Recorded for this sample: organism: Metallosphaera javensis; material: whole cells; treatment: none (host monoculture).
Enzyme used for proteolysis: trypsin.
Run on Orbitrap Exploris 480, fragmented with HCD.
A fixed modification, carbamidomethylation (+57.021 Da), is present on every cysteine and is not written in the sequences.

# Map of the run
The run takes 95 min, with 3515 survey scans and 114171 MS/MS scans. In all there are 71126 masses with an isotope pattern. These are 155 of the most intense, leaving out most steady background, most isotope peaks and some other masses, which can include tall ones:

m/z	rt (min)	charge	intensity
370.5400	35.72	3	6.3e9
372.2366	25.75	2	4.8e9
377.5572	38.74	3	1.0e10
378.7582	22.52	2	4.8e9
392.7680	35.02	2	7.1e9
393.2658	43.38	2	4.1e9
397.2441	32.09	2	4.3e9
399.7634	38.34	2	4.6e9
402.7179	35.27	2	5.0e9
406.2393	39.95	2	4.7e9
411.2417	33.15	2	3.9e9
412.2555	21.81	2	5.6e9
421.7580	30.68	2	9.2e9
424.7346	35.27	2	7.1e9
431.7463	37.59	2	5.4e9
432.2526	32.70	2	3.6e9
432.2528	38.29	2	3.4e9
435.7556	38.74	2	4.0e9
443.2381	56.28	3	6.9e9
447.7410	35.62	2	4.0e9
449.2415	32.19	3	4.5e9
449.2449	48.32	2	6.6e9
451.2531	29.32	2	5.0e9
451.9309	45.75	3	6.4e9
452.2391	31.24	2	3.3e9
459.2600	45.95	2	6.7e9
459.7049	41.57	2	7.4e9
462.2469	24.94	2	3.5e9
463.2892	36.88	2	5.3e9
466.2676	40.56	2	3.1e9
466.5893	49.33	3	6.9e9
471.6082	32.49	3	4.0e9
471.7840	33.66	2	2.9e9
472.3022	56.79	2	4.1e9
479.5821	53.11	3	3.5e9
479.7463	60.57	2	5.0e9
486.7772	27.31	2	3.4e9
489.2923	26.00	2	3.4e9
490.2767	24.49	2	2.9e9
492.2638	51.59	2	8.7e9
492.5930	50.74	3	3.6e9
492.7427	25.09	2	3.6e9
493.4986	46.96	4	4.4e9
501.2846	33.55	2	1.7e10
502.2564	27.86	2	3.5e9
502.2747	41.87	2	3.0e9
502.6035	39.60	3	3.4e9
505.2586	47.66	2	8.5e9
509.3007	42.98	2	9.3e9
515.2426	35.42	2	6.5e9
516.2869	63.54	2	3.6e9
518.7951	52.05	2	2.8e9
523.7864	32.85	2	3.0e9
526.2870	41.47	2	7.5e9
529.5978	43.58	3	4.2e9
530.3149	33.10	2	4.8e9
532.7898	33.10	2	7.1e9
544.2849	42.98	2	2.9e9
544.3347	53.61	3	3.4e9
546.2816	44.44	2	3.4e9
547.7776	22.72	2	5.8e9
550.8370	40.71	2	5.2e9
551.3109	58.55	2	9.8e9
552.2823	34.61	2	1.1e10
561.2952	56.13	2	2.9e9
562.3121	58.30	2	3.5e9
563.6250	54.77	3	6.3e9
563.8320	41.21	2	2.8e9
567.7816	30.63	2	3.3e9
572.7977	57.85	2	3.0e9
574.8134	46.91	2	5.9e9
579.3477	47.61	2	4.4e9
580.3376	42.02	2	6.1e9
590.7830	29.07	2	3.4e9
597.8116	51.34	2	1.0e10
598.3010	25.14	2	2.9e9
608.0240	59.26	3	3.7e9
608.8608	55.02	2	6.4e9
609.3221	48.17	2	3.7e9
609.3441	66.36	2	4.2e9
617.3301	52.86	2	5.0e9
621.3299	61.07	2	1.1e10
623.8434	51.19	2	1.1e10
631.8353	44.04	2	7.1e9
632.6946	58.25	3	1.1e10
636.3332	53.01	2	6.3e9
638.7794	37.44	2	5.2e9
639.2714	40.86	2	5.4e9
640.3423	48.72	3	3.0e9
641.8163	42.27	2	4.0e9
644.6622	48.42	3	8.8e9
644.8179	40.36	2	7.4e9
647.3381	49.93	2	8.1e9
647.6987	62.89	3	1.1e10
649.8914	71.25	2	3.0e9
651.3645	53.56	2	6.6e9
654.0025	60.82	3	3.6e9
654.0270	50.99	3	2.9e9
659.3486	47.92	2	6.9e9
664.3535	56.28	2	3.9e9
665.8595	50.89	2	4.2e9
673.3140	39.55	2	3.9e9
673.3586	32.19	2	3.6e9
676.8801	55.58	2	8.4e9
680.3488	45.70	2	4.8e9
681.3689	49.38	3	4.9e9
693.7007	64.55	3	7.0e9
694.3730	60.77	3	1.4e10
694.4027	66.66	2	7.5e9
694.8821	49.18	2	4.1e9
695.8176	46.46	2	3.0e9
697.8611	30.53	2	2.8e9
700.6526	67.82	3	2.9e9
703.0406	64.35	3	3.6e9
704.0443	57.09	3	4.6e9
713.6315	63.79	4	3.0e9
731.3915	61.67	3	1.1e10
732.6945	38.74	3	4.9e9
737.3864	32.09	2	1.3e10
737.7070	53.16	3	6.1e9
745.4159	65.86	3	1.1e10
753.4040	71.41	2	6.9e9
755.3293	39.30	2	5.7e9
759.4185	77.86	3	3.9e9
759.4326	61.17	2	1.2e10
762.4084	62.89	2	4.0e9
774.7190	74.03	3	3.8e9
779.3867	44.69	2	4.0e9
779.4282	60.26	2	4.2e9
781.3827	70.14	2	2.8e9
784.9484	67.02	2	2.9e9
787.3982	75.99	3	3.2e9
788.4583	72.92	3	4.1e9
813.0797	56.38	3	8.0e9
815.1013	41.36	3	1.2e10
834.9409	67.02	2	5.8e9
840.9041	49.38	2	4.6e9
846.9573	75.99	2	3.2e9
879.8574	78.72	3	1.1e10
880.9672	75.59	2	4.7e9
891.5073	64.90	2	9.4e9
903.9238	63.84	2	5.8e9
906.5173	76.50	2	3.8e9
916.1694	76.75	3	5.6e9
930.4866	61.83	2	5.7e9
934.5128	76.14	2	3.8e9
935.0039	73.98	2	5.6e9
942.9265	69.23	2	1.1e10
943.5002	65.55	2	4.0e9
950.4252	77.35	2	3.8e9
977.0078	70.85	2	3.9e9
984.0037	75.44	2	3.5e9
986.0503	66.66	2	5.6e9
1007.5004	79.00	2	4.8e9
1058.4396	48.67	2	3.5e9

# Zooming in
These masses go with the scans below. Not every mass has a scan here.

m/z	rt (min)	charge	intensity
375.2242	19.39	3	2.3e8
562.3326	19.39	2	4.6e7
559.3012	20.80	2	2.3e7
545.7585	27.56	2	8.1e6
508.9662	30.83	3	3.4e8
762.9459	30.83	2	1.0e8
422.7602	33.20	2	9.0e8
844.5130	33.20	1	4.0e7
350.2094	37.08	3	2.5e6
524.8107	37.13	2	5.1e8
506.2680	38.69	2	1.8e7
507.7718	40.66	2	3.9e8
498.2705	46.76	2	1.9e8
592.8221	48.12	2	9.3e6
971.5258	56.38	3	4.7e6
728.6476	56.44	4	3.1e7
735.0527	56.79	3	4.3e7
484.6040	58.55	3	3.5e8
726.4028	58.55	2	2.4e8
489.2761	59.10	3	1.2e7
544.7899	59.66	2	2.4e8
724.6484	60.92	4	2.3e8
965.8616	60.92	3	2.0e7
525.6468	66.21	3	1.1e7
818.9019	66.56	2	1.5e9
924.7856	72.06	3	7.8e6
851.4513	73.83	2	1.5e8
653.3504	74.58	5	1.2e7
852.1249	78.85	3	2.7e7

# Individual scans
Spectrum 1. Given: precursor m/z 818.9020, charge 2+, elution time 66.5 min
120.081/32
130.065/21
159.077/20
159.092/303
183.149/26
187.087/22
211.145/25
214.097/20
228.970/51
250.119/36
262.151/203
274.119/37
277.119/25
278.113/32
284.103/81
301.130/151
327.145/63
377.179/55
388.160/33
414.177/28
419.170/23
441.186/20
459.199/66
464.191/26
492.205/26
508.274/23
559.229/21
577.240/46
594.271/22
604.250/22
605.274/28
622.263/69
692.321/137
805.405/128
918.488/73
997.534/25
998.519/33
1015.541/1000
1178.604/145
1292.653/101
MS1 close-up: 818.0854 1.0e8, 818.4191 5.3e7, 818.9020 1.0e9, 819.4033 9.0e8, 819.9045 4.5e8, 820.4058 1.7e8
First choice: AAW[Oxidation]NYPILSLDDSR - 0.60
Ions assigned:
* 159.09 = immonium W
* 183.15 = PI-28 internal
* 211.15 = PI internal
* 250.12 = NY-28 internal
* 262.15 = y2
* 274.12 = AW[Oxidation] internal
* 278.11 = NY internal
* 327.15 = b3-18
* 377.18 = y3
* 388.16 = AW[Oxidation]N internal
* 441.19 = b4-18
* 459.20 = b4
* 492.21 = y4
* 508.27 = y9(2+)
* 577.24 = W[Oxidation]NYP internal
* 594.27 = a5
* 604.25 = b5-18
* 622.26 = b5
* 692.32 = y6
* 805.41 = y7
* 918.49 = y8
* 997.53 = y9-18
* 998.52 = y9-17
* 1015.54 = y9
* 1178.60 = y10
* 1292.65 = y11

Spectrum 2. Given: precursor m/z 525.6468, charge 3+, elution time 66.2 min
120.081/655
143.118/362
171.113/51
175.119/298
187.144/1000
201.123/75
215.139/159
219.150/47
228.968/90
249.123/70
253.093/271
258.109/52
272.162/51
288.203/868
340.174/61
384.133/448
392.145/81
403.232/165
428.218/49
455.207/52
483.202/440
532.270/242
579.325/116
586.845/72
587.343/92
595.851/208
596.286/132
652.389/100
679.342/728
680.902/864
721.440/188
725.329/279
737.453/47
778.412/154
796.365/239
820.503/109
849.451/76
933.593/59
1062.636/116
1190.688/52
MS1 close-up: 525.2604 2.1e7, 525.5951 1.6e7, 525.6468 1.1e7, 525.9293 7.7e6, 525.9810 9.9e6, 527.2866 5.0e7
First choice: TLGIQELVK[Methyl]GFSLR - 0.90
Ions assigned:
* 120.08 = immonium F
* 143.12 = LG-28 internal
* 171.11 = LG internal
* 175.12 = y1
* 187.14 = a2
* 201.12 = SL internal
* 215.14 = b2
* 258.11 = QE internal
* 272.16 = b3
* 288.20 = y2
* 579.33 = y5
* 586.85 = y10-18(2+)
* 587.34 = y10-17(2+)
* 595.85 = y10(2+)
* 652.39 = y11(2+)
* 680.90 = y12(2+)
* 721.44 = y6
* 737.45 = y13(2+)
* 820.50 = y7
* 933.59 = y8
* 1062.64 = y9
* 1190.69 = y10

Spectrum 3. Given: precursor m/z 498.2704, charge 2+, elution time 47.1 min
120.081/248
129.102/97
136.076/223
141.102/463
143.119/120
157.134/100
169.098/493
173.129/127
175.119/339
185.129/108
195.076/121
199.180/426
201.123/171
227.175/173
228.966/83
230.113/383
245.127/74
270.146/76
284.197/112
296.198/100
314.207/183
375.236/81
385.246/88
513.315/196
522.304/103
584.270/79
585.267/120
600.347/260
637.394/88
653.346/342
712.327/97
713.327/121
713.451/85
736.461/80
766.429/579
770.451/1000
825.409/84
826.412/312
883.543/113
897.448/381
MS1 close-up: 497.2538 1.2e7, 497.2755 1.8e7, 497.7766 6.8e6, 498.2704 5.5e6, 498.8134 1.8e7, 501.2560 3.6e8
First choice: TQIMFLSR - 0.99
Ions assigned:
* 120.08 = immonium F
* 175.12 = y1
* 230.11 = b2
* 245.13 = y2-17
* 375.24 = y3
* 522.30 = y4
* 653.35 = y5
* 766.43 = y6

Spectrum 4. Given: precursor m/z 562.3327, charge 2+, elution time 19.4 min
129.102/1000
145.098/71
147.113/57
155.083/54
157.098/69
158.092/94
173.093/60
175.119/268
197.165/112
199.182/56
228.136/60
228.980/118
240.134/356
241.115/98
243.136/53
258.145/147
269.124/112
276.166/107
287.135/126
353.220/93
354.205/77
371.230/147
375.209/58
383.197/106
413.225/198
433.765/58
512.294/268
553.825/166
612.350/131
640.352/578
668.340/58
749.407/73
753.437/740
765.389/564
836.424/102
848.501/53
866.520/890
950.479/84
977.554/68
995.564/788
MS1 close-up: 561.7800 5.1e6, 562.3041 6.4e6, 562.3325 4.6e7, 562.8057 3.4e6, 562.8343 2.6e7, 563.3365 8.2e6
First choice: KEILQVHTR - 0.99
Ions assigned:
* 158.09 = y1-17
* 175.12 = y1
* 228.14 = QV internal
* 240.13 = b2-18
* 241.12 = b2-17
* 243.14 = EI internal
* 258.15 = b2
* 276.17 = y2
* 353.22 = b3-18
* 354.21 = b3-17
* 371.23 = b3
* 413.23 = y3
* 433.77 = y7(2+)
* 512.29 = y4
* 553.83 = precursor-17(2+)
* 640.35 = y5
* 753.44 = y6
* 848.50 = b7
* 866.52 = y7
* 977.55 = y8-18
* 995.56 = y8

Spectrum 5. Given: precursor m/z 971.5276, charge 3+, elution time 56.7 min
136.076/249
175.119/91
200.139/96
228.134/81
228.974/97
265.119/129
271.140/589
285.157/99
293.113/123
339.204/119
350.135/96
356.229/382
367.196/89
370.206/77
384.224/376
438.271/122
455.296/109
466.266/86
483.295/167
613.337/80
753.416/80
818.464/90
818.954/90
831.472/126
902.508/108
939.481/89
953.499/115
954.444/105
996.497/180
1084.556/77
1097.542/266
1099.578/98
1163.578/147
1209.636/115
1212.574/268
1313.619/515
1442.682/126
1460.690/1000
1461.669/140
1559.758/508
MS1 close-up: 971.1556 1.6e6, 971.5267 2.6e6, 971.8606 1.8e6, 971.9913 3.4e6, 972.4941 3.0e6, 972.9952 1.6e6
First choice: KRPIVVVQSEDELAAINM[Oxidation]ASGAALTGVR via the M+1 peak - 0.85
Ions assigned:
* 175.12 = y1
* 818.46 = b15(2+)
* 831.47 = y9
* 902.51 = y10
* 996.50 = y20(2+)
* 1084.56 = b20(2+)
* 1163.58 = y12

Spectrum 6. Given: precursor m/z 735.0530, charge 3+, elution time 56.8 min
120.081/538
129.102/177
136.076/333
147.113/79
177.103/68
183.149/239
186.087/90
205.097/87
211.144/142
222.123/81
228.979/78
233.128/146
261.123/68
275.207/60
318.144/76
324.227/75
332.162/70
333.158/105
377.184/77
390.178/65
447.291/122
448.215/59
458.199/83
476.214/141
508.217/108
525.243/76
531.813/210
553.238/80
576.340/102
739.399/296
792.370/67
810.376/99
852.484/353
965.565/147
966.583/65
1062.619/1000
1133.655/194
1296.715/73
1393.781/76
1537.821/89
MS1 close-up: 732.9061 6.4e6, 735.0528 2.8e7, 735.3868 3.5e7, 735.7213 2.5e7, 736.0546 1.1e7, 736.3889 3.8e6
First choice: FGQGYISGPYAPILYETAKK - 0.99
Ions assigned:
* 120.08 = immonium F
* 129.10 = y1-18
* 136.08 = immonium Y
* 147.11 = y1
* 177.10 = a2
* 183.15 = PI-28 internal
* 186.09 = GQ internal
* 205.10 = b2
* 211.14 = PI internal
* 233.13 = PY-28 internal
* 261.12 = PY internal
* 275.21 = y2
* 318.14 = GPY internal
* 324.23 = PIL internal
* 332.16 = PYA internal
* 333.16 = b3
* 390.18 = b4
* 447.29 = y4
* 525.24 = a5
* 531.81 = y9(2+)
* 553.24 = b5
* 576.34 = y5
* 739.40 = y6
* 792.37 = b8-18
* 810.38 = b8
* 852.48 = y7
* 965.57 = y8
* 1062.62 = y9
* 1133.66 = y10
* 1296.72 = y11
* 1393.78 = y12
* 1537.82 = y14

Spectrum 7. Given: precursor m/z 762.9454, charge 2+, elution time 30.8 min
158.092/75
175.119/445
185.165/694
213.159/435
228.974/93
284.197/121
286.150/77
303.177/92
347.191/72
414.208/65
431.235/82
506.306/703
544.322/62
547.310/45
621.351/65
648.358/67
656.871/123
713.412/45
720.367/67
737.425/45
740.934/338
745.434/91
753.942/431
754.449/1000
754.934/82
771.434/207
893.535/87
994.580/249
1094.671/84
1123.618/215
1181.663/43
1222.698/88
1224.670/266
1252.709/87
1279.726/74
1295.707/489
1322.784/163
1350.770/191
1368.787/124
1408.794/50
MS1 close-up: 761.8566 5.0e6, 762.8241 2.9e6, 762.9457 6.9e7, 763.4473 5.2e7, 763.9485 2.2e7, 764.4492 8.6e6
First choice: VIATETRPLLQGAR - 0.99
Ions assigned:
* 158.09 = y1-17
* 175.12 = y1
* 185.17 = a2
* 213.16 = b2
* 284.20 = b3
* 286.15 = y3-17
* 303.18 = y3
* 414.21 = y4-17
* 431.24 = y4
* 506.31 = y9(2+)
* 544.32 = y5
* 621.35 = y11(2+)
* 648.36 = y12-17(2+)
* 656.87 = y12(2+)
* 713.41 = y13(2+)
* 737.43 = y7-17
* 753.94 = precursor-18(2+)
* 754.45 = y7
* 771.43 = b7
* 893.54 = y8-17
* 994.58 = y9-17
* 1123.62 = y10-17
* 1224.67 = y11-17
* 1279.73 = b12
* 1295.71 = y12-17
* 1322.78 = a13
* 1350.77 = b13
* 1408.79 = y13-17

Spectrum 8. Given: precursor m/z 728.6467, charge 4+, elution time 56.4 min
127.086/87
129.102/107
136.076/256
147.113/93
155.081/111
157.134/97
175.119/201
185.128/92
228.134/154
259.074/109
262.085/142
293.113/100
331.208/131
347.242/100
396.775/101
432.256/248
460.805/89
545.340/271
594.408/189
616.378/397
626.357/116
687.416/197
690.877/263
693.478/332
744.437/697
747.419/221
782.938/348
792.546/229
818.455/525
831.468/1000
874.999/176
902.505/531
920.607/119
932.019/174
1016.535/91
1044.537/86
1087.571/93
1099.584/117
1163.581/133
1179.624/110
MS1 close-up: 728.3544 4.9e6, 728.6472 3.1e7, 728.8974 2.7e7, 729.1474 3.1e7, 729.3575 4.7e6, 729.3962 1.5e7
First choice: KRPIVVVQSEDELAAINM[Oxidation]ASGAALTGVR - 0.99
Ions assigned:
* 157.13 = LA-28 internal
* 175.12 = y1
* 185.13 = LA internal
* 228.13 = VQ internal
* 262.09 = NM[Oxidation] internal
* 331.21 = y3
* 347.24 = b6(2+)
* 396.78 = b7(2+)
* 432.26 = y4
* 460.81 = b8(2+)
* 545.34 = y5
* 594.41 = b5
* 616.38 = y6
* 626.36 = b11(2+)
* 687.42 = y7
* 690.88 = b12(2+)
* 693.48 = b6
* 744.44 = y8
* 747.42 = b13(2+)
* 782.94 = b14(2+)
* 792.55 = b7
* 818.46 = b15(2+)
* 831.47 = y9
* 875.00 = b16(2+)
* 902.51 = y10
* 920.61 = b8
* 932.02 = b17(2+)
* 1099.58 = y12-64
* 1163.58 = y12

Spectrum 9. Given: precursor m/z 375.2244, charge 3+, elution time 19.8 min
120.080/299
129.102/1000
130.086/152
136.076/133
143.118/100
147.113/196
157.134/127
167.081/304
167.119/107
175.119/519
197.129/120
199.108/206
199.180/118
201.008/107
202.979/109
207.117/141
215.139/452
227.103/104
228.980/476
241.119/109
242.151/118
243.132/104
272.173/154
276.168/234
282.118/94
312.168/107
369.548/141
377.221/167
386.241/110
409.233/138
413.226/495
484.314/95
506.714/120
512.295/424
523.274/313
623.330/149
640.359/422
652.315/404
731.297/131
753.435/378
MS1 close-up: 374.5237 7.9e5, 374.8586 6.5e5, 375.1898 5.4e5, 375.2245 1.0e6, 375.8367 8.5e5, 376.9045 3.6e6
The same neutral mass as scan 4, at another charge and at about the same time. Shared peaks include that scan's y1, y2, y3, y4, y5 and y6.
First choice: KEILQVHTR - 0.99
Ions assigned:
* 175.12 = y1
* 207.12 = y3(2+)
* 241.12 = b2-17
* 276.17 = y2
* 312.17 = y5-17(2+)
* 369.55 = precursor-17(3+)
* 377.22 = y6(2+)
* 413.23 = y3
* 484.31 = b4
* 512.30 = y4
* 623.33 = y5-17
* 640.36 = y5
* 753.44 = y6

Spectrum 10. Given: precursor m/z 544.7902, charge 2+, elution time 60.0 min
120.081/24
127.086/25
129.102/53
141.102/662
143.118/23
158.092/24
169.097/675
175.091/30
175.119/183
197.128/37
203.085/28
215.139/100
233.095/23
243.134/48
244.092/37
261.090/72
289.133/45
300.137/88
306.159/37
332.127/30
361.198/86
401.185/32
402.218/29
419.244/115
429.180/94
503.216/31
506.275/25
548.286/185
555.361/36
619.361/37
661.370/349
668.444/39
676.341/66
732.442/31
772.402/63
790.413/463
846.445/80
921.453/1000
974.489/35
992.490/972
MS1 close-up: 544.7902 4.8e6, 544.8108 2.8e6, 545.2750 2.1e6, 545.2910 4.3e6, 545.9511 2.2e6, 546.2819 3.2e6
First choice: EIGLSIDWR - 0.90
Ions assigned:
* 158.09 = y1-17
* 175.12 = y1
* 215.14 = a2
* 243.13 = b2
* 361.20 = y2
* 676.34 = y5
* 772.40 = y6-17
* 846.45 = y7

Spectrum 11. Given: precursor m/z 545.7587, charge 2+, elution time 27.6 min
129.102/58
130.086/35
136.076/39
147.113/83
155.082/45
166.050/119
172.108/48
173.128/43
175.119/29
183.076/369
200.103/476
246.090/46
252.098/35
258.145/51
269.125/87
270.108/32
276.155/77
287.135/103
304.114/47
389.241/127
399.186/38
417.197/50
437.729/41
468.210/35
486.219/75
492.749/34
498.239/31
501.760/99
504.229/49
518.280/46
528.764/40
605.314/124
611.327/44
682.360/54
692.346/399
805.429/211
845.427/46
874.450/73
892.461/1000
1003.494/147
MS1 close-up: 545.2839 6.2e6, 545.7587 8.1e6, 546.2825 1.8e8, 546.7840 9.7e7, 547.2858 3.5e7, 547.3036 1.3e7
First choice: MNYAIEHGR - 0.85
Ions assigned:
* 136.08 = immonium Y
* 175.12 = y1
* 246.09 = b2
* 498.24 = y4
* 611.33 = y5
* 682.36 = y6
* 845.43 = y7

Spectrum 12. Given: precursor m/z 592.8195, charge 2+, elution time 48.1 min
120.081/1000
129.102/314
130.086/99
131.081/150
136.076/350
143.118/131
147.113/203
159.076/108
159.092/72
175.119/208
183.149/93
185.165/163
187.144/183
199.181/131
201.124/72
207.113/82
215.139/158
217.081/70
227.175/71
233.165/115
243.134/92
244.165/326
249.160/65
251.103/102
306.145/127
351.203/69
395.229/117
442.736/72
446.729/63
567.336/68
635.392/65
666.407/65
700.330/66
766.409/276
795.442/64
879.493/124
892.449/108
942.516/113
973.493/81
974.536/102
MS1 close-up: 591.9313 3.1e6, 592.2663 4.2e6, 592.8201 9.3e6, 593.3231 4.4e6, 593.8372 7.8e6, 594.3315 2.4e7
First choice: SAFLGNTVFTK - 0.99
Ions assigned:
* 120.08 = immonium F
* 129.10 = y1-18
* 130.09 = y1-17
* 131.08 = a2
* 147.11 = y1
* 159.08 = b2
* 306.15 = b3
* 395.23 = y3
* 766.41 = y7
* 879.49 = y8

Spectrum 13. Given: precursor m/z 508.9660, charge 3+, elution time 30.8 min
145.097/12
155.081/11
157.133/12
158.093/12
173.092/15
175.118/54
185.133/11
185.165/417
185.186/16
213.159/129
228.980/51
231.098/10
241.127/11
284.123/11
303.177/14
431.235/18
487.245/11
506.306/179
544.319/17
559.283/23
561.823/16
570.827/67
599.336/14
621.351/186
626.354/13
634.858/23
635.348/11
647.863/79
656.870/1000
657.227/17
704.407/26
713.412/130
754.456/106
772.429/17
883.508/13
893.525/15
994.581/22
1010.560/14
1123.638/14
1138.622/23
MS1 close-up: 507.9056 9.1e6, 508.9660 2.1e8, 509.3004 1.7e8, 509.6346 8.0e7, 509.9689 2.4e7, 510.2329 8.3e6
The same neutral mass as scan 7, in a different charge state and at about the same time. Recurring here: that scan's y3, y4, y5, y7, y9(2+), y11(2+), y12(2+) and y13(2+).
First choice: VIATETRPLLQGAR - 0.99
Ions assigned:
* 145.10 = AT-28 internal
* 155.08 = AT-18 internal
* 158.09 = y1-17
* 173.09 = AT internal
* 175.12 = y1
* 185.17 = a2
* 213.16 = b2
* 231.10 = TE internal
* 303.18 = y3
* 431.24 = y4
* 506.31 = y9(2+)
* 544.32 = y5
* 561.82 = y10-18(2+)
* 570.83 = y10(2+)
* 621.35 = y11(2+)
* 647.86 = y12-18(2+)
* 656.87 = y12(2+)
* 704.41 = y13-18(2+)
* 713.41 = y13(2+)
* 754.46 = y7
* 893.53 = y8-17
* 994.58 = y9-17

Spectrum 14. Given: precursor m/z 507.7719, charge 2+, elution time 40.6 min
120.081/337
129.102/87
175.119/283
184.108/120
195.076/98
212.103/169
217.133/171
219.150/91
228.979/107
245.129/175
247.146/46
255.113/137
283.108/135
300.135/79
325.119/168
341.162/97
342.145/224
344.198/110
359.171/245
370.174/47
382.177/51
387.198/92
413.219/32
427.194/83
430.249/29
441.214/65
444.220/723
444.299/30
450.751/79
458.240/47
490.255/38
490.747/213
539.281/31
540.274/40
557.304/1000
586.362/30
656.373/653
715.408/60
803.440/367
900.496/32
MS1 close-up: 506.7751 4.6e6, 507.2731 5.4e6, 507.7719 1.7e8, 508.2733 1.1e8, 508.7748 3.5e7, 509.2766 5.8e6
First choice: NPFVLGPDR - 0.99
Ions assigned:
* 120.08 = immonium F
* 175.12 = y1
* 184.11 = a2
* 195.08 = b2-17
* 212.10 = b2
* 217.13 = PF-28 internal
* 219.15 = FV-28 internal
* 245.13 = PF internal
* 247.15 = FV internal
* 341.16 = b3-18
* 342.15 = b3-17
* 344.20 = PFV internal
* 359.17 = b3
* 370.17 = y3-17
* 387.20 = y3
* 427.19 = y4-17
* 441.21 = b4-17
* 444.22 = y4
* 450.75 = y8(2+)
* 458.24 = b4
* 540.27 = y5-17
* 557.30 = y5
* 656.37 = y6
* 803.44 = y7
* 900.50 = y8

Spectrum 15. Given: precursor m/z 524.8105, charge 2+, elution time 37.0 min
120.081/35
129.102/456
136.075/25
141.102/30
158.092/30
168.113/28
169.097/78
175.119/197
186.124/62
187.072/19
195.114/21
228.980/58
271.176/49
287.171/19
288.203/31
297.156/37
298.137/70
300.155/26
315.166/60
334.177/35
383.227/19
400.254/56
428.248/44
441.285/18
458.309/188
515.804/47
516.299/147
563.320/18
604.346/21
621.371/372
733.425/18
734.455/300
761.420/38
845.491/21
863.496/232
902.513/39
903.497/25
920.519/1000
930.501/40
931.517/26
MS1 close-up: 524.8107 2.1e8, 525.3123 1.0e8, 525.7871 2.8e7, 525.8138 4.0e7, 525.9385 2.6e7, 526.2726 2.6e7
First choice: KGELYGLLR - 0.99
Ions assigned:
* 136.08 = immonium Y
* 158.09 = y1-17
* 168.11 = b2-18
* 169.10 = b2-17
* 175.12 = y1
* 186.12 = b2
* 187.07 = GE internal
* 271.18 = y2-17
* 287.17 = a3
* 288.20 = y2
* 297.16 = b3-18
* 298.14 = b3-17
* 300.16 = GEL internal
* 315.17 = b3
* 334.18 = LYG internal
* 400.25 = a4
* 428.25 = b4
* 441.29 = y4-17
* 458.31 = y4
* 515.80 = precursor-18(2+)
* 516.30 = precursor-17(2+)
* 604.35 = y5-17
* 621.37 = y5
* 733.43 = a7
* 734.46 = y6
* 761.42 = b7
* 845.49 = y7-18
* 863.50 = y7
* 902.51 = y8-18
* 903.50 = y8-17
* 920.52 = y8

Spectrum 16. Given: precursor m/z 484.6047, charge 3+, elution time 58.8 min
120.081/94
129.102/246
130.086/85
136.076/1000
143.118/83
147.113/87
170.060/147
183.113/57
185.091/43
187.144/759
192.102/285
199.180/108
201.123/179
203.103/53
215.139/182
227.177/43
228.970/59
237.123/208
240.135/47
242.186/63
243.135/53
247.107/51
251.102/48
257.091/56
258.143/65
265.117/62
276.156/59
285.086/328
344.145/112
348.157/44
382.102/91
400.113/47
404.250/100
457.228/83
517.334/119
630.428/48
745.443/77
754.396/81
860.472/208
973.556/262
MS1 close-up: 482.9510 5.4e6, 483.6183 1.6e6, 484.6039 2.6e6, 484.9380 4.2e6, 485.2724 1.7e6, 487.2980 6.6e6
First choice: YTTIIDDILKEK - 0.99
Ions assigned:
* 129.10 = y1-18
* 130.09 = y1-17
* 136.08 = immonium Y
* 147.11 = y1
* 185.09 = TT-18 internal
* 187.14 = TI-28 internal
* 199.18 = II-28 internal
* 203.10 = TT internal
* 215.14 = TI internal
* 227.18 = II internal
* 237.12 = a2
* 242.19 = LK internal
* 247.11 = b2-18
* 258.14 = y2-18
* 265.12 = b2
* 276.16 = y2
* 344.15 = IDD internal
* 348.16 = b3-18
* 404.25 = y3
* 457.23 = IIDD internal
* 517.33 = y4
* 745.44 = y6
* 860.47 = y7
* 973.56 = y8

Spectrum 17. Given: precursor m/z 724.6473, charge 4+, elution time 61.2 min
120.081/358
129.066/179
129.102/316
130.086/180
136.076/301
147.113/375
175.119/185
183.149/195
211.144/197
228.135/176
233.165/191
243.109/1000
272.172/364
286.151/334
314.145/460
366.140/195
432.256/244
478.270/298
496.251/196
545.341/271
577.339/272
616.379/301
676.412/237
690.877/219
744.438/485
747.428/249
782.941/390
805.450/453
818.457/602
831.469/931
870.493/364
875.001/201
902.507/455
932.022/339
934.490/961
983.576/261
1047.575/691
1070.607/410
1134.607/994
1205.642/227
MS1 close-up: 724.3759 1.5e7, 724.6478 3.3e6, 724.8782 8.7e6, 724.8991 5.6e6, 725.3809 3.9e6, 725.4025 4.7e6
Against scan 8, the neutral mass is about 16.00 Da lighter. Recurring here: scan 8's b17(2+), y1, y4, y5, y6, y8, y9 and y10.
First choice: KRPIVVVQSEDELAAINMASGAALTGVR - 0.90
Ions assigned:
* 175.12 = y1
* 432.26 = y4
* 545.34 = y5
* 616.38 = y6
* 690.88 = b12(2+)
* 744.44 = y8
* 747.43 = b13(2+)
* 782.94 = b14(2+)
* 818.46 = b15(2+)
* 831.47 = y9
* 875.00 = b16(2+)
* 902.51 = y10
* 932.02 = b17(2+)

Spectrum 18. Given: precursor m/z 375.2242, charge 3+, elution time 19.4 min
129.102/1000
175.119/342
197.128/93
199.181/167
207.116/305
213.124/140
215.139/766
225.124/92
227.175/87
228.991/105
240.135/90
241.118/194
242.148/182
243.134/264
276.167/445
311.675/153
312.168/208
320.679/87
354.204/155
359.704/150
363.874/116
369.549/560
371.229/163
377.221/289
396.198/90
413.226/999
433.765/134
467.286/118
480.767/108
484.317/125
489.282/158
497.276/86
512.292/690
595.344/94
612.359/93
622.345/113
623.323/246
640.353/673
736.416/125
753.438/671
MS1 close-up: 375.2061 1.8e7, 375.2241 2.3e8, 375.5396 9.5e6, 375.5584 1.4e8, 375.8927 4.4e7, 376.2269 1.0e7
Same neutral mass as scan 4, at another charge and at about the same time. The peaks in common include that scan's b3, y1, y2, y3, y4, y5, y6 and y7(2+).
First choice: KEILQVHTR - 0.99
Ions assigned:
* 175.12 = y1
* 199.18 = IL-28 internal
* 207.12 = y3(2+)
* 215.14 = EI-28 internal
* 225.12 = EI-18 internal
* 227.18 = IL internal
* 240.14 = b2-18
* 241.12 = b2-17
* 242.15 = LQ internal
* 243.13 = EI internal
* 276.17 = y2
* 311.68 = y5-18(2+)
* 312.17 = y5-17(2+)
* 320.68 = y5(2+)
* 354.20 = b3-17
* 369.55 = precursor-17(3+)
* 371.23 = b3
* 377.22 = y6(2+)
* 396.20 = y3-17
* 413.23 = y3
* 433.77 = y7(2+)
* 467.29 = b4-17
* 484.32 = b4
* 489.28 = y8-18(2+)
* 512.29 = y4
* 595.34 = b5-17
* 622.35 = y5-18
* 623.32 = y5-17
* 640.35 = y5
* 736.42 = y6-17
* 753.44 = y6

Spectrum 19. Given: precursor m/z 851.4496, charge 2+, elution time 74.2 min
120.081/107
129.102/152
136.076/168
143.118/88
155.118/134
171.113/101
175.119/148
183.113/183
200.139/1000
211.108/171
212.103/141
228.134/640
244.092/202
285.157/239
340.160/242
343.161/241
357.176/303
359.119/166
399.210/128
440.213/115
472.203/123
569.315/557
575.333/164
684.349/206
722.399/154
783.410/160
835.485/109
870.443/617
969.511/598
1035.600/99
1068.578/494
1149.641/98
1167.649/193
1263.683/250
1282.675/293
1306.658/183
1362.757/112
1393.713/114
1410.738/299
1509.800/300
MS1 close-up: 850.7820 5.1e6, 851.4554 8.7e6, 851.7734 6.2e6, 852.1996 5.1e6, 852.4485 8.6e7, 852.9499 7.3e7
First choice: PNQVNNSLIFPGVFR - 0.90
Ions assigned:
* 120.08 = immonium F
* 175.12 = y1
* 212.10 = b2
* 340.16 = b3
* 575.33 = y5
* 722.40 = y6
* 835.49 = y7
* 1035.60 = y9
* 1149.64 = y10
* 1263.68 = y11
* 1362.76 = y12
* 1509.80 = b14-18

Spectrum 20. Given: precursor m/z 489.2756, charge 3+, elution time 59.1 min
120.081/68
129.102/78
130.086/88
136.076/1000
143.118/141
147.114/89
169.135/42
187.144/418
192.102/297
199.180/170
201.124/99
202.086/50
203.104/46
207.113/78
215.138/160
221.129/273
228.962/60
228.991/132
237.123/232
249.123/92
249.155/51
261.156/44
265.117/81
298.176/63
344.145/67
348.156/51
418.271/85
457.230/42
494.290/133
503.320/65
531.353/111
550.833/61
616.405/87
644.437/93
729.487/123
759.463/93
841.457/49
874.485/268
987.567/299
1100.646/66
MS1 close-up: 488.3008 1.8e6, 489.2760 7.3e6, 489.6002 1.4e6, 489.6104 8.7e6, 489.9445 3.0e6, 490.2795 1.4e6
Relative to scan 16, this peptide measures about 14.01 Da heavier. Recurring here: that scan's b2 and y1. Moved by the same mass: that scan's y3 to 418.27, y4 to 531.35, y6 to 759.46, y7 to 874.49, y8 to 987.57.
First choice: YTTIIDDILK[Methyl]EK - 0.65; alternatively YTTIIDDILKE[Methyl]K - 0.20
Ions assigned, taking the likeliest candidate:
* 129.10 = y1-18
* 130.09 = y1-17
* 136.08 = immonium Y
* 147.11 = y1
* 187.14 = TI-28 internal
* 201.12 = y3-17(2+)
* 203.10 = TT internal
* 215.14 = TI internal
* 237.12 = a2
* 265.12 = b2
* 344.15 = IDD internal
* 348.16 = b3-18
* 418.27 = y3
* 457.23 = IIDD internal
* 494.29 = y8(2+)
* 531.35 = y4
* 550.83 = y9(2+)
* 644.44 = y5
* 759.46 = y6
* 874.49 = y7
* 987.57 = y8
* 1100.65 = y9

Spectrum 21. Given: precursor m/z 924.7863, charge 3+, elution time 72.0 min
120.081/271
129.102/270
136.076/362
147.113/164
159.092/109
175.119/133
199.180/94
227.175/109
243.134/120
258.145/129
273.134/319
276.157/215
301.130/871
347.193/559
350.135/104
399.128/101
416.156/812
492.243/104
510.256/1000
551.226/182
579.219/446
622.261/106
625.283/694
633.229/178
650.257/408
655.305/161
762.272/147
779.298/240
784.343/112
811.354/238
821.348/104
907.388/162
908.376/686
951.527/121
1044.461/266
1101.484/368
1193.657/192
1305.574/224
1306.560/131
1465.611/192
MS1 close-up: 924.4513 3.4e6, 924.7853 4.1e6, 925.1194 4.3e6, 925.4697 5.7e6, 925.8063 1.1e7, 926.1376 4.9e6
First choice: KVGVGLAYYLEICGFGPYEYSETR via the M+1 peak - 0.90
Ions assigned:
* 120.08 = immonium F
* 136.08 = immonium Y
* 175.12 = y1
* 492.24 = y4
* 655.31 = y5
* 784.34 = y6
* 951.53 = b9
* 1044.46 = y8
* 1101.48 = y9
* 1193.66 = b11
* 1305.57 = y11
* 1465.61 = y12

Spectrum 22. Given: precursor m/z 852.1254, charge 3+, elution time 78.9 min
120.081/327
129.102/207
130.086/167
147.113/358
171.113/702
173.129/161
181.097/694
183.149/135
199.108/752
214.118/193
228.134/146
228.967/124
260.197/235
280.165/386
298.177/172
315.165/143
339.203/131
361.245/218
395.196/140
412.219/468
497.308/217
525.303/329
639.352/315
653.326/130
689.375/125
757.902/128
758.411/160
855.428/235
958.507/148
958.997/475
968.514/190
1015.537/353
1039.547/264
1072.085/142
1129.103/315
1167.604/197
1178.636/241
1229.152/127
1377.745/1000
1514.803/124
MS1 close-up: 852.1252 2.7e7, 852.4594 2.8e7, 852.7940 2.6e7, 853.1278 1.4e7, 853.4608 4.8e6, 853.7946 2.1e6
First choice: PTVNLLSDLSHPLQAITDFMTIK - 0.99
Ions assigned:
* 120.08 = immonium F
* 129.10 = y1-18
* 130.09 = y1-17
* 147.11 = y1
* 171.11 = a2
* 181.10 = b2-18
* 199.11 = b2
* 214.12 = VN internal
* 228.13 = NL internal
* 260.20 = y2
* 280.17 = b3-18
* 298.18 = b3
* 315.17 = TVN internal
* 339.20 = PLQ internal
* 361.25 = y3
* 395.20 = b4-17
* 412.22 = b4
* 497.31 = a5
* 525.30 = b5
* 639.35 = y5
* 689.38 = y12(2+)
* 757.90 = y13(2+)
* 758.41 = b14(2+)
* 855.43 = y7
* 958.51 = b18(2+)
* 959.00 = y17(2+)
* 968.51 = y8
* 1015.54 = y18(2+)
* 1039.55 = y9
* 1072.09 = y19(2+)
* 1129.10 = y20(2+)
* 1167.60 = y10
* 1178.64 = y21(2+)
* 1229.15 = y22(2+)
* 1377.75 = y12
* 1514.80 = y13

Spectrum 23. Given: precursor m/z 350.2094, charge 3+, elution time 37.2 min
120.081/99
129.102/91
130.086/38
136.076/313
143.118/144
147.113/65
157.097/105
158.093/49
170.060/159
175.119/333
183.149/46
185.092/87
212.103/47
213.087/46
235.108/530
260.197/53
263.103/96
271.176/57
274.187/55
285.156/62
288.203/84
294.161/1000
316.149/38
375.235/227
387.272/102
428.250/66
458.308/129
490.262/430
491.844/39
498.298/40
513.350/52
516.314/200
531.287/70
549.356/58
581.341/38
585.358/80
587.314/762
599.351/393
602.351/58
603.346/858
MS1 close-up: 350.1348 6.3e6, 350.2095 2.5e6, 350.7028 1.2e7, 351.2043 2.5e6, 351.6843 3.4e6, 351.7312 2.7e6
Same neutral mass as scan 15, at another charge and at about the same time. Shared peaks include that scan's b4, y1, y2 and y4.
First choice: KGELYGLLR - 0.90
Ions assigned:
* 136.08 = immonium Y
* 158.09 = y1-17
* 175.12 = y1
* 271.18 = y2-17
* 288.20 = y2
* 428.25 = b4
* 458.31 = y4

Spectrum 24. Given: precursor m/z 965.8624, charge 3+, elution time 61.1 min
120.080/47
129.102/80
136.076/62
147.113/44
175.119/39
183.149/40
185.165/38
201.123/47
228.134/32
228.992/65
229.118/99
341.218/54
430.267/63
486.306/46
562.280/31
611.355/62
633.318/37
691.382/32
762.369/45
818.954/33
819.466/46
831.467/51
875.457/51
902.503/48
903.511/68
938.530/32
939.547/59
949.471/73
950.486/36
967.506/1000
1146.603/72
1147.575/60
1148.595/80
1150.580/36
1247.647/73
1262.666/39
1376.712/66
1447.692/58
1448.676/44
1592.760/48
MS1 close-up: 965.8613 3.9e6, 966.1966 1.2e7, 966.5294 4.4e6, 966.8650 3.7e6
The same neutral mass as scan 17, in a different charge state and at about the same time. Shared peaks include scan 17's y1, y9 and y10.
First choice: KRPIVVVQSEDELAAINMASGAALTGVR - 0.60
Ions assigned:
* 175.12 = y1
* 831.47 = y9
* 902.50 = y10
* 1147.58 = y12

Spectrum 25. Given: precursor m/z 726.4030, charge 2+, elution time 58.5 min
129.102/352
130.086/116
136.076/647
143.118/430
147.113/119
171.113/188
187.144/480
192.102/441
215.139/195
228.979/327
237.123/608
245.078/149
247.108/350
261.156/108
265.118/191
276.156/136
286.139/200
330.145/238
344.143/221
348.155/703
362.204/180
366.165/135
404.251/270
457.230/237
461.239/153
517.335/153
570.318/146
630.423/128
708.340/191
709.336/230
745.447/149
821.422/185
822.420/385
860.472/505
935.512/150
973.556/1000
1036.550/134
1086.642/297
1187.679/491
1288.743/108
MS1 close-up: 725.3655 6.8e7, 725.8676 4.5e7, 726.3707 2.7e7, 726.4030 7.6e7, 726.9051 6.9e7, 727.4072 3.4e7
The same neutral mass as scan 16, at another charge and at about the same time. The peaks in common include that scan's b2, y1, y2, y3, y4, y6, y7 and y8.
First choice: YTTIIDDILKEK - 0.99
Ions assigned:
* 129.10 = y1-18
* 130.09 = y1-17
* 136.08 = immonium Y
* 147.11 = y1
* 187.14 = TI-28 internal
* 215.14 = TI internal
* 237.12 = a2
* 247.11 = b2-18
* 265.12 = b2
* 276.16 = y2
* 344.14 = IDD internal
* 348.16 = b3-18
* 366.17 = b3
* 404.25 = y3
* 457.23 = IIDD internal
* 461.24 = b4-18
* 517.34 = y4
* 630.42 = y5
* 745.45 = y6
* 860.47 = y7
* 973.56 = y8
* 1086.64 = y9
* 1187.68 = y10
* 1288.74 = y11
Probable second peptide in the scan: GLDETILSQMTNK/2 at m/z 725.37, with b2 171.11, y2 261.16, b3 286.14, y3 362.20, y6 708.34, y7 821.42

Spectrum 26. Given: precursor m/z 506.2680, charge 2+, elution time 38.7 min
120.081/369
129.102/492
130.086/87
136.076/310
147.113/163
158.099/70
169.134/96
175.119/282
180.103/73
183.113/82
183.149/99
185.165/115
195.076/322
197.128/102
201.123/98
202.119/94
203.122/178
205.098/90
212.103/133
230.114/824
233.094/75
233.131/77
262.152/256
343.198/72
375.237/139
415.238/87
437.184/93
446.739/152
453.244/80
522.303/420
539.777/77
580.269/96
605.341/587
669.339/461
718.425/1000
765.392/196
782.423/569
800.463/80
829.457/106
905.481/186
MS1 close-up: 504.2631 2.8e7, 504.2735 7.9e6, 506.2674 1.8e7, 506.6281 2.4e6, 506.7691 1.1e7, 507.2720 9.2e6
Against scan 3, this peptide measures about 16.00 Da heavier. The peaks in common include scan 3's b2, y1, y3 and y4. Shifted by that mass: that scan's y5 to 669.34, y6 to 782.42.
First choice: TQIM[Oxidation]FLSR - 0.99
Ions assigned:
* 120.08 = immonium F
* 175.12 = y1
* 183.11 = LS-18 internal
* 201.12 = LS internal
* 202.12 = a2
* 212.10 = b2-18
* 230.11 = b2
* 262.15 = y2
* 343.20 = b3
* 375.24 = y3
* 446.74 = y7-18(2+)
* 522.30 = y4
* 605.34 = y5-64
* 669.34 = y5
* 718.43 = y6-64
* 765.39 = y6-17
* 782.42 = y6

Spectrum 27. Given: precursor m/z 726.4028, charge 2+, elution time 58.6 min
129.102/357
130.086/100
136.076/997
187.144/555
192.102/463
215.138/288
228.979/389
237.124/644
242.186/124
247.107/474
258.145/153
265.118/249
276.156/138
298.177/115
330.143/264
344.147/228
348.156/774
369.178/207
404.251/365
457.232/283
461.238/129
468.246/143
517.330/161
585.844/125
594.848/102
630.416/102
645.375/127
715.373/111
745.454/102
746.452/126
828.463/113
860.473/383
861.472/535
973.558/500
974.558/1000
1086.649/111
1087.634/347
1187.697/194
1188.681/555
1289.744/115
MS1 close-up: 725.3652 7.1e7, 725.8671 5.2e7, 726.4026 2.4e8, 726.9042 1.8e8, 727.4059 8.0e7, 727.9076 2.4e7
Same precursor as scan 25 and at about the same time. The peaks in common include that scan's y3, y4, y5, y6, y7, y8, y9 and y10.
First choice: YTTIIDDILKEK - 0.99
Ions assigned:
* 129.10 = y1-18
* 130.09 = y1-17
* 136.08 = immonium Y
* 187.14 = TI-28 internal
* 215.14 = TI internal
* 237.12 = a2
* 242.19 = LK internal
* 247.11 = b2-18
* 258.15 = y2-18
* 265.12 = b2
* 276.16 = y2
* 344.15 = IDD internal
* 348.16 = b3-18
* 404.25 = y3
* 457.23 = IIDD internal
* 461.24 = b4-18
* 517.33 = y4
* 585.84 = y10-17(2+)
* 630.42 = y5
* 745.45 = y6
* 860.47 = y7
* 973.56 = y8
* 1086.65 = y9
* 1187.70 = y10

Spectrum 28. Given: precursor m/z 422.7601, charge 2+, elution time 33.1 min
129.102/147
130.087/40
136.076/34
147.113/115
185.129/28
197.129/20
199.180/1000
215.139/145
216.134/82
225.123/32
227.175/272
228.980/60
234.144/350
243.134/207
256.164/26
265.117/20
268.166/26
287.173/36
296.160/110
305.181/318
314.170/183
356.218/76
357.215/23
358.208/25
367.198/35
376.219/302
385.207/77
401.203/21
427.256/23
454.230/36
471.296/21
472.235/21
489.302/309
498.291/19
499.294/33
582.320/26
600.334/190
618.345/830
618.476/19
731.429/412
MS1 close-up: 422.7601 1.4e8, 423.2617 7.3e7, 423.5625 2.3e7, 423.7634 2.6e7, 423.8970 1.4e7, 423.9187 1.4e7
First choice: LLELAASK - 0.99
Ions assigned:
* 129.10 = y1-18
* 130.09 = y1-17
* 147.11 = y1
* 185.13 = LA internal
* 199.18 = a2
* 215.14 = LE-28 internal
* 216.13 = y2-18
* 225.12 = LE-18 internal
* 227.18 = b2
* 234.14 = y2
* 243.13 = LE internal
* 256.16 = LAA internal
* 287.17 = y3-18
* 296.16 = ELA-18 internal
* 305.18 = y3
* 314.17 = ELA internal
* 356.22 = b3
* 357.22 = y7-18(2+)
* 358.21 = y4-18
* 376.22 = y4
* 385.21 = ELAA internal
* 427.26 = LELA internal
* 471.30 = y5-18
* 489.30 = y5
* 600.33 = y6-18
* 618.35 = y6
* 731.43 = y7

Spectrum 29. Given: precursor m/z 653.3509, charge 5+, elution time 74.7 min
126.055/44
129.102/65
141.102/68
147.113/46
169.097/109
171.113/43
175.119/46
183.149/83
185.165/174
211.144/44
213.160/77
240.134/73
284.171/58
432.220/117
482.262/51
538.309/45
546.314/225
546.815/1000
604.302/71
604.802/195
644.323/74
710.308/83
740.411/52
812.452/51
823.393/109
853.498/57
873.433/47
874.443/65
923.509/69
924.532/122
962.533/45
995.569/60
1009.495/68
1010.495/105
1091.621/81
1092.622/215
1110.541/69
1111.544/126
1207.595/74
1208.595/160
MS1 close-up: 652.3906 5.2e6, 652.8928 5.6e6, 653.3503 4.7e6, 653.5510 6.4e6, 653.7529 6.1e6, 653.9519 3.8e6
First choice: no confident match

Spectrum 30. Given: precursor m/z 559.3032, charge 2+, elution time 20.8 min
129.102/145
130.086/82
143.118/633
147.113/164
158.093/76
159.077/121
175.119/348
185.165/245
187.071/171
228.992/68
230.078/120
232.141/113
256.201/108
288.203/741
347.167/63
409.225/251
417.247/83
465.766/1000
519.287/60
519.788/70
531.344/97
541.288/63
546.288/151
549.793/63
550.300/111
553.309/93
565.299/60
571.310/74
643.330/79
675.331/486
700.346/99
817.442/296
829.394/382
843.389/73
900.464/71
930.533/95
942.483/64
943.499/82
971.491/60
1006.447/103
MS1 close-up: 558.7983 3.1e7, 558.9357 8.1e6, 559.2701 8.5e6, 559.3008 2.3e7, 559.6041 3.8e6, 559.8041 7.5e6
First choice: EGRPLPYSAK - 0.90
Ions assigned:
* 129.10 = y1-18
* 130.09 = y1-17
* 147.11 = y1
* 159.08 = a2
* 187.07 = b2
* 550.30 = precursor-18(2+)
* 553.31 = b5
* 565.30 = y5
* 900.46 = b8
* 943.50 = a9
* 971.49 = b9

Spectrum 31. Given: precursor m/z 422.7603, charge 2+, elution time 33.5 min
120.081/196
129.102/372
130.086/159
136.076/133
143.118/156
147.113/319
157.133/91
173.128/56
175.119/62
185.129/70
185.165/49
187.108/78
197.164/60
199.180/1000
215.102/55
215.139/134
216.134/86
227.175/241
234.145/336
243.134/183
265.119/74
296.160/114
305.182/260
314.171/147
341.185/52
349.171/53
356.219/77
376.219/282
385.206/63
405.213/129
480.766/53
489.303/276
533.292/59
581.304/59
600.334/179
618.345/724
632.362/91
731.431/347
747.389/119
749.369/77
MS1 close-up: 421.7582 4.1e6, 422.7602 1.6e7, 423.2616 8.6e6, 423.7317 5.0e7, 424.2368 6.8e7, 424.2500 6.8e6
Same precursor as scan 28 and at about the same time. Shared peaks include that scan's b3, y1, y2, y3, y4, y5, y6 and y7.
First choice: LLELAASK - 0.99
Ions assigned:
* 129.10 = y1-18
* 130.09 = y1-17
* 147.11 = y1
* 157.13 = LA-28 internal
* 185.13 = LA internal
* 199.18 = a2
* 215.14 = LE-28 internal
* 216.13 = y2-18
* 227.18 = b2
* 234.15 = y2
* 243.13 = LE internal
* 296.16 = ELA-18 internal
* 305.18 = y3
* 314.17 = ELA internal
* 356.22 = b3
* 376.22 = y4
* 385.21 = ELAA internal
* 489.30 = y5
* 600.33 = y6-18
* 618.35 = y6
* 731.43 = y7

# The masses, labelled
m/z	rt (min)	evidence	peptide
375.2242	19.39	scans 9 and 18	KEILQVHTR
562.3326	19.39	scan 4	KEILQVHTR
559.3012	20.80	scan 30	EGRPLPYSAK
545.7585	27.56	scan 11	MNYAIEHGR
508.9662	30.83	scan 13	VIATETRPLLQGAR
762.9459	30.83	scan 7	VIATETRPLLQGAR
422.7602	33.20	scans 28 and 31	LLELAASK
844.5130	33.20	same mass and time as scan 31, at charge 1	LLELAASK
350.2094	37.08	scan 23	KGELYGLLR
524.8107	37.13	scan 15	KGELYGLLR
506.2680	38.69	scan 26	TQIM[Oxidation]FLSR
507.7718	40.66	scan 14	NPFVLGPDR
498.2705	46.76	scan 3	TQIMFLSR
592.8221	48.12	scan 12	SAFLGNTVFTK
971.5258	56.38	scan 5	KRPIVVVQSEDELAAINM[Oxidation]ASGAALTGVR via the M+1 peak
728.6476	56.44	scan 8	KRPIVVVQSEDELAAINM[Oxidation]ASGAALTGVR
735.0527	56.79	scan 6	FGQGYISGPYAPILYETAKK
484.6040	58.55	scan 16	YTTIIDDILKEK
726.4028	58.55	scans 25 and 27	YTTIIDDILKEK
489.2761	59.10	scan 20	YTTIIDDILK[Methyl]EK (site uncertain)
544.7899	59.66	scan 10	EIGLSIDWR
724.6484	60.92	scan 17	KRPIVVVQSEDELAAINMASGAALTGVR
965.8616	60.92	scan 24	KRPIVVVQSEDELAAINMASGAALTGVR (uncertain)
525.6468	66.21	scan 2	TLGIQELVK[Methyl]GFSLR
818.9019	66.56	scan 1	AAW[Oxidation]NYPILSLDDSR (uncertain)
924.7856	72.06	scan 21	KVGVGLAYYLEICGFGPYEYSETR via the M+1 peak
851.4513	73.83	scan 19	PNQVNNSLIFPGVFR
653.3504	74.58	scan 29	not assigned
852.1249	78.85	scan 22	PTVNLLSDLSHPLQAITDFMTIK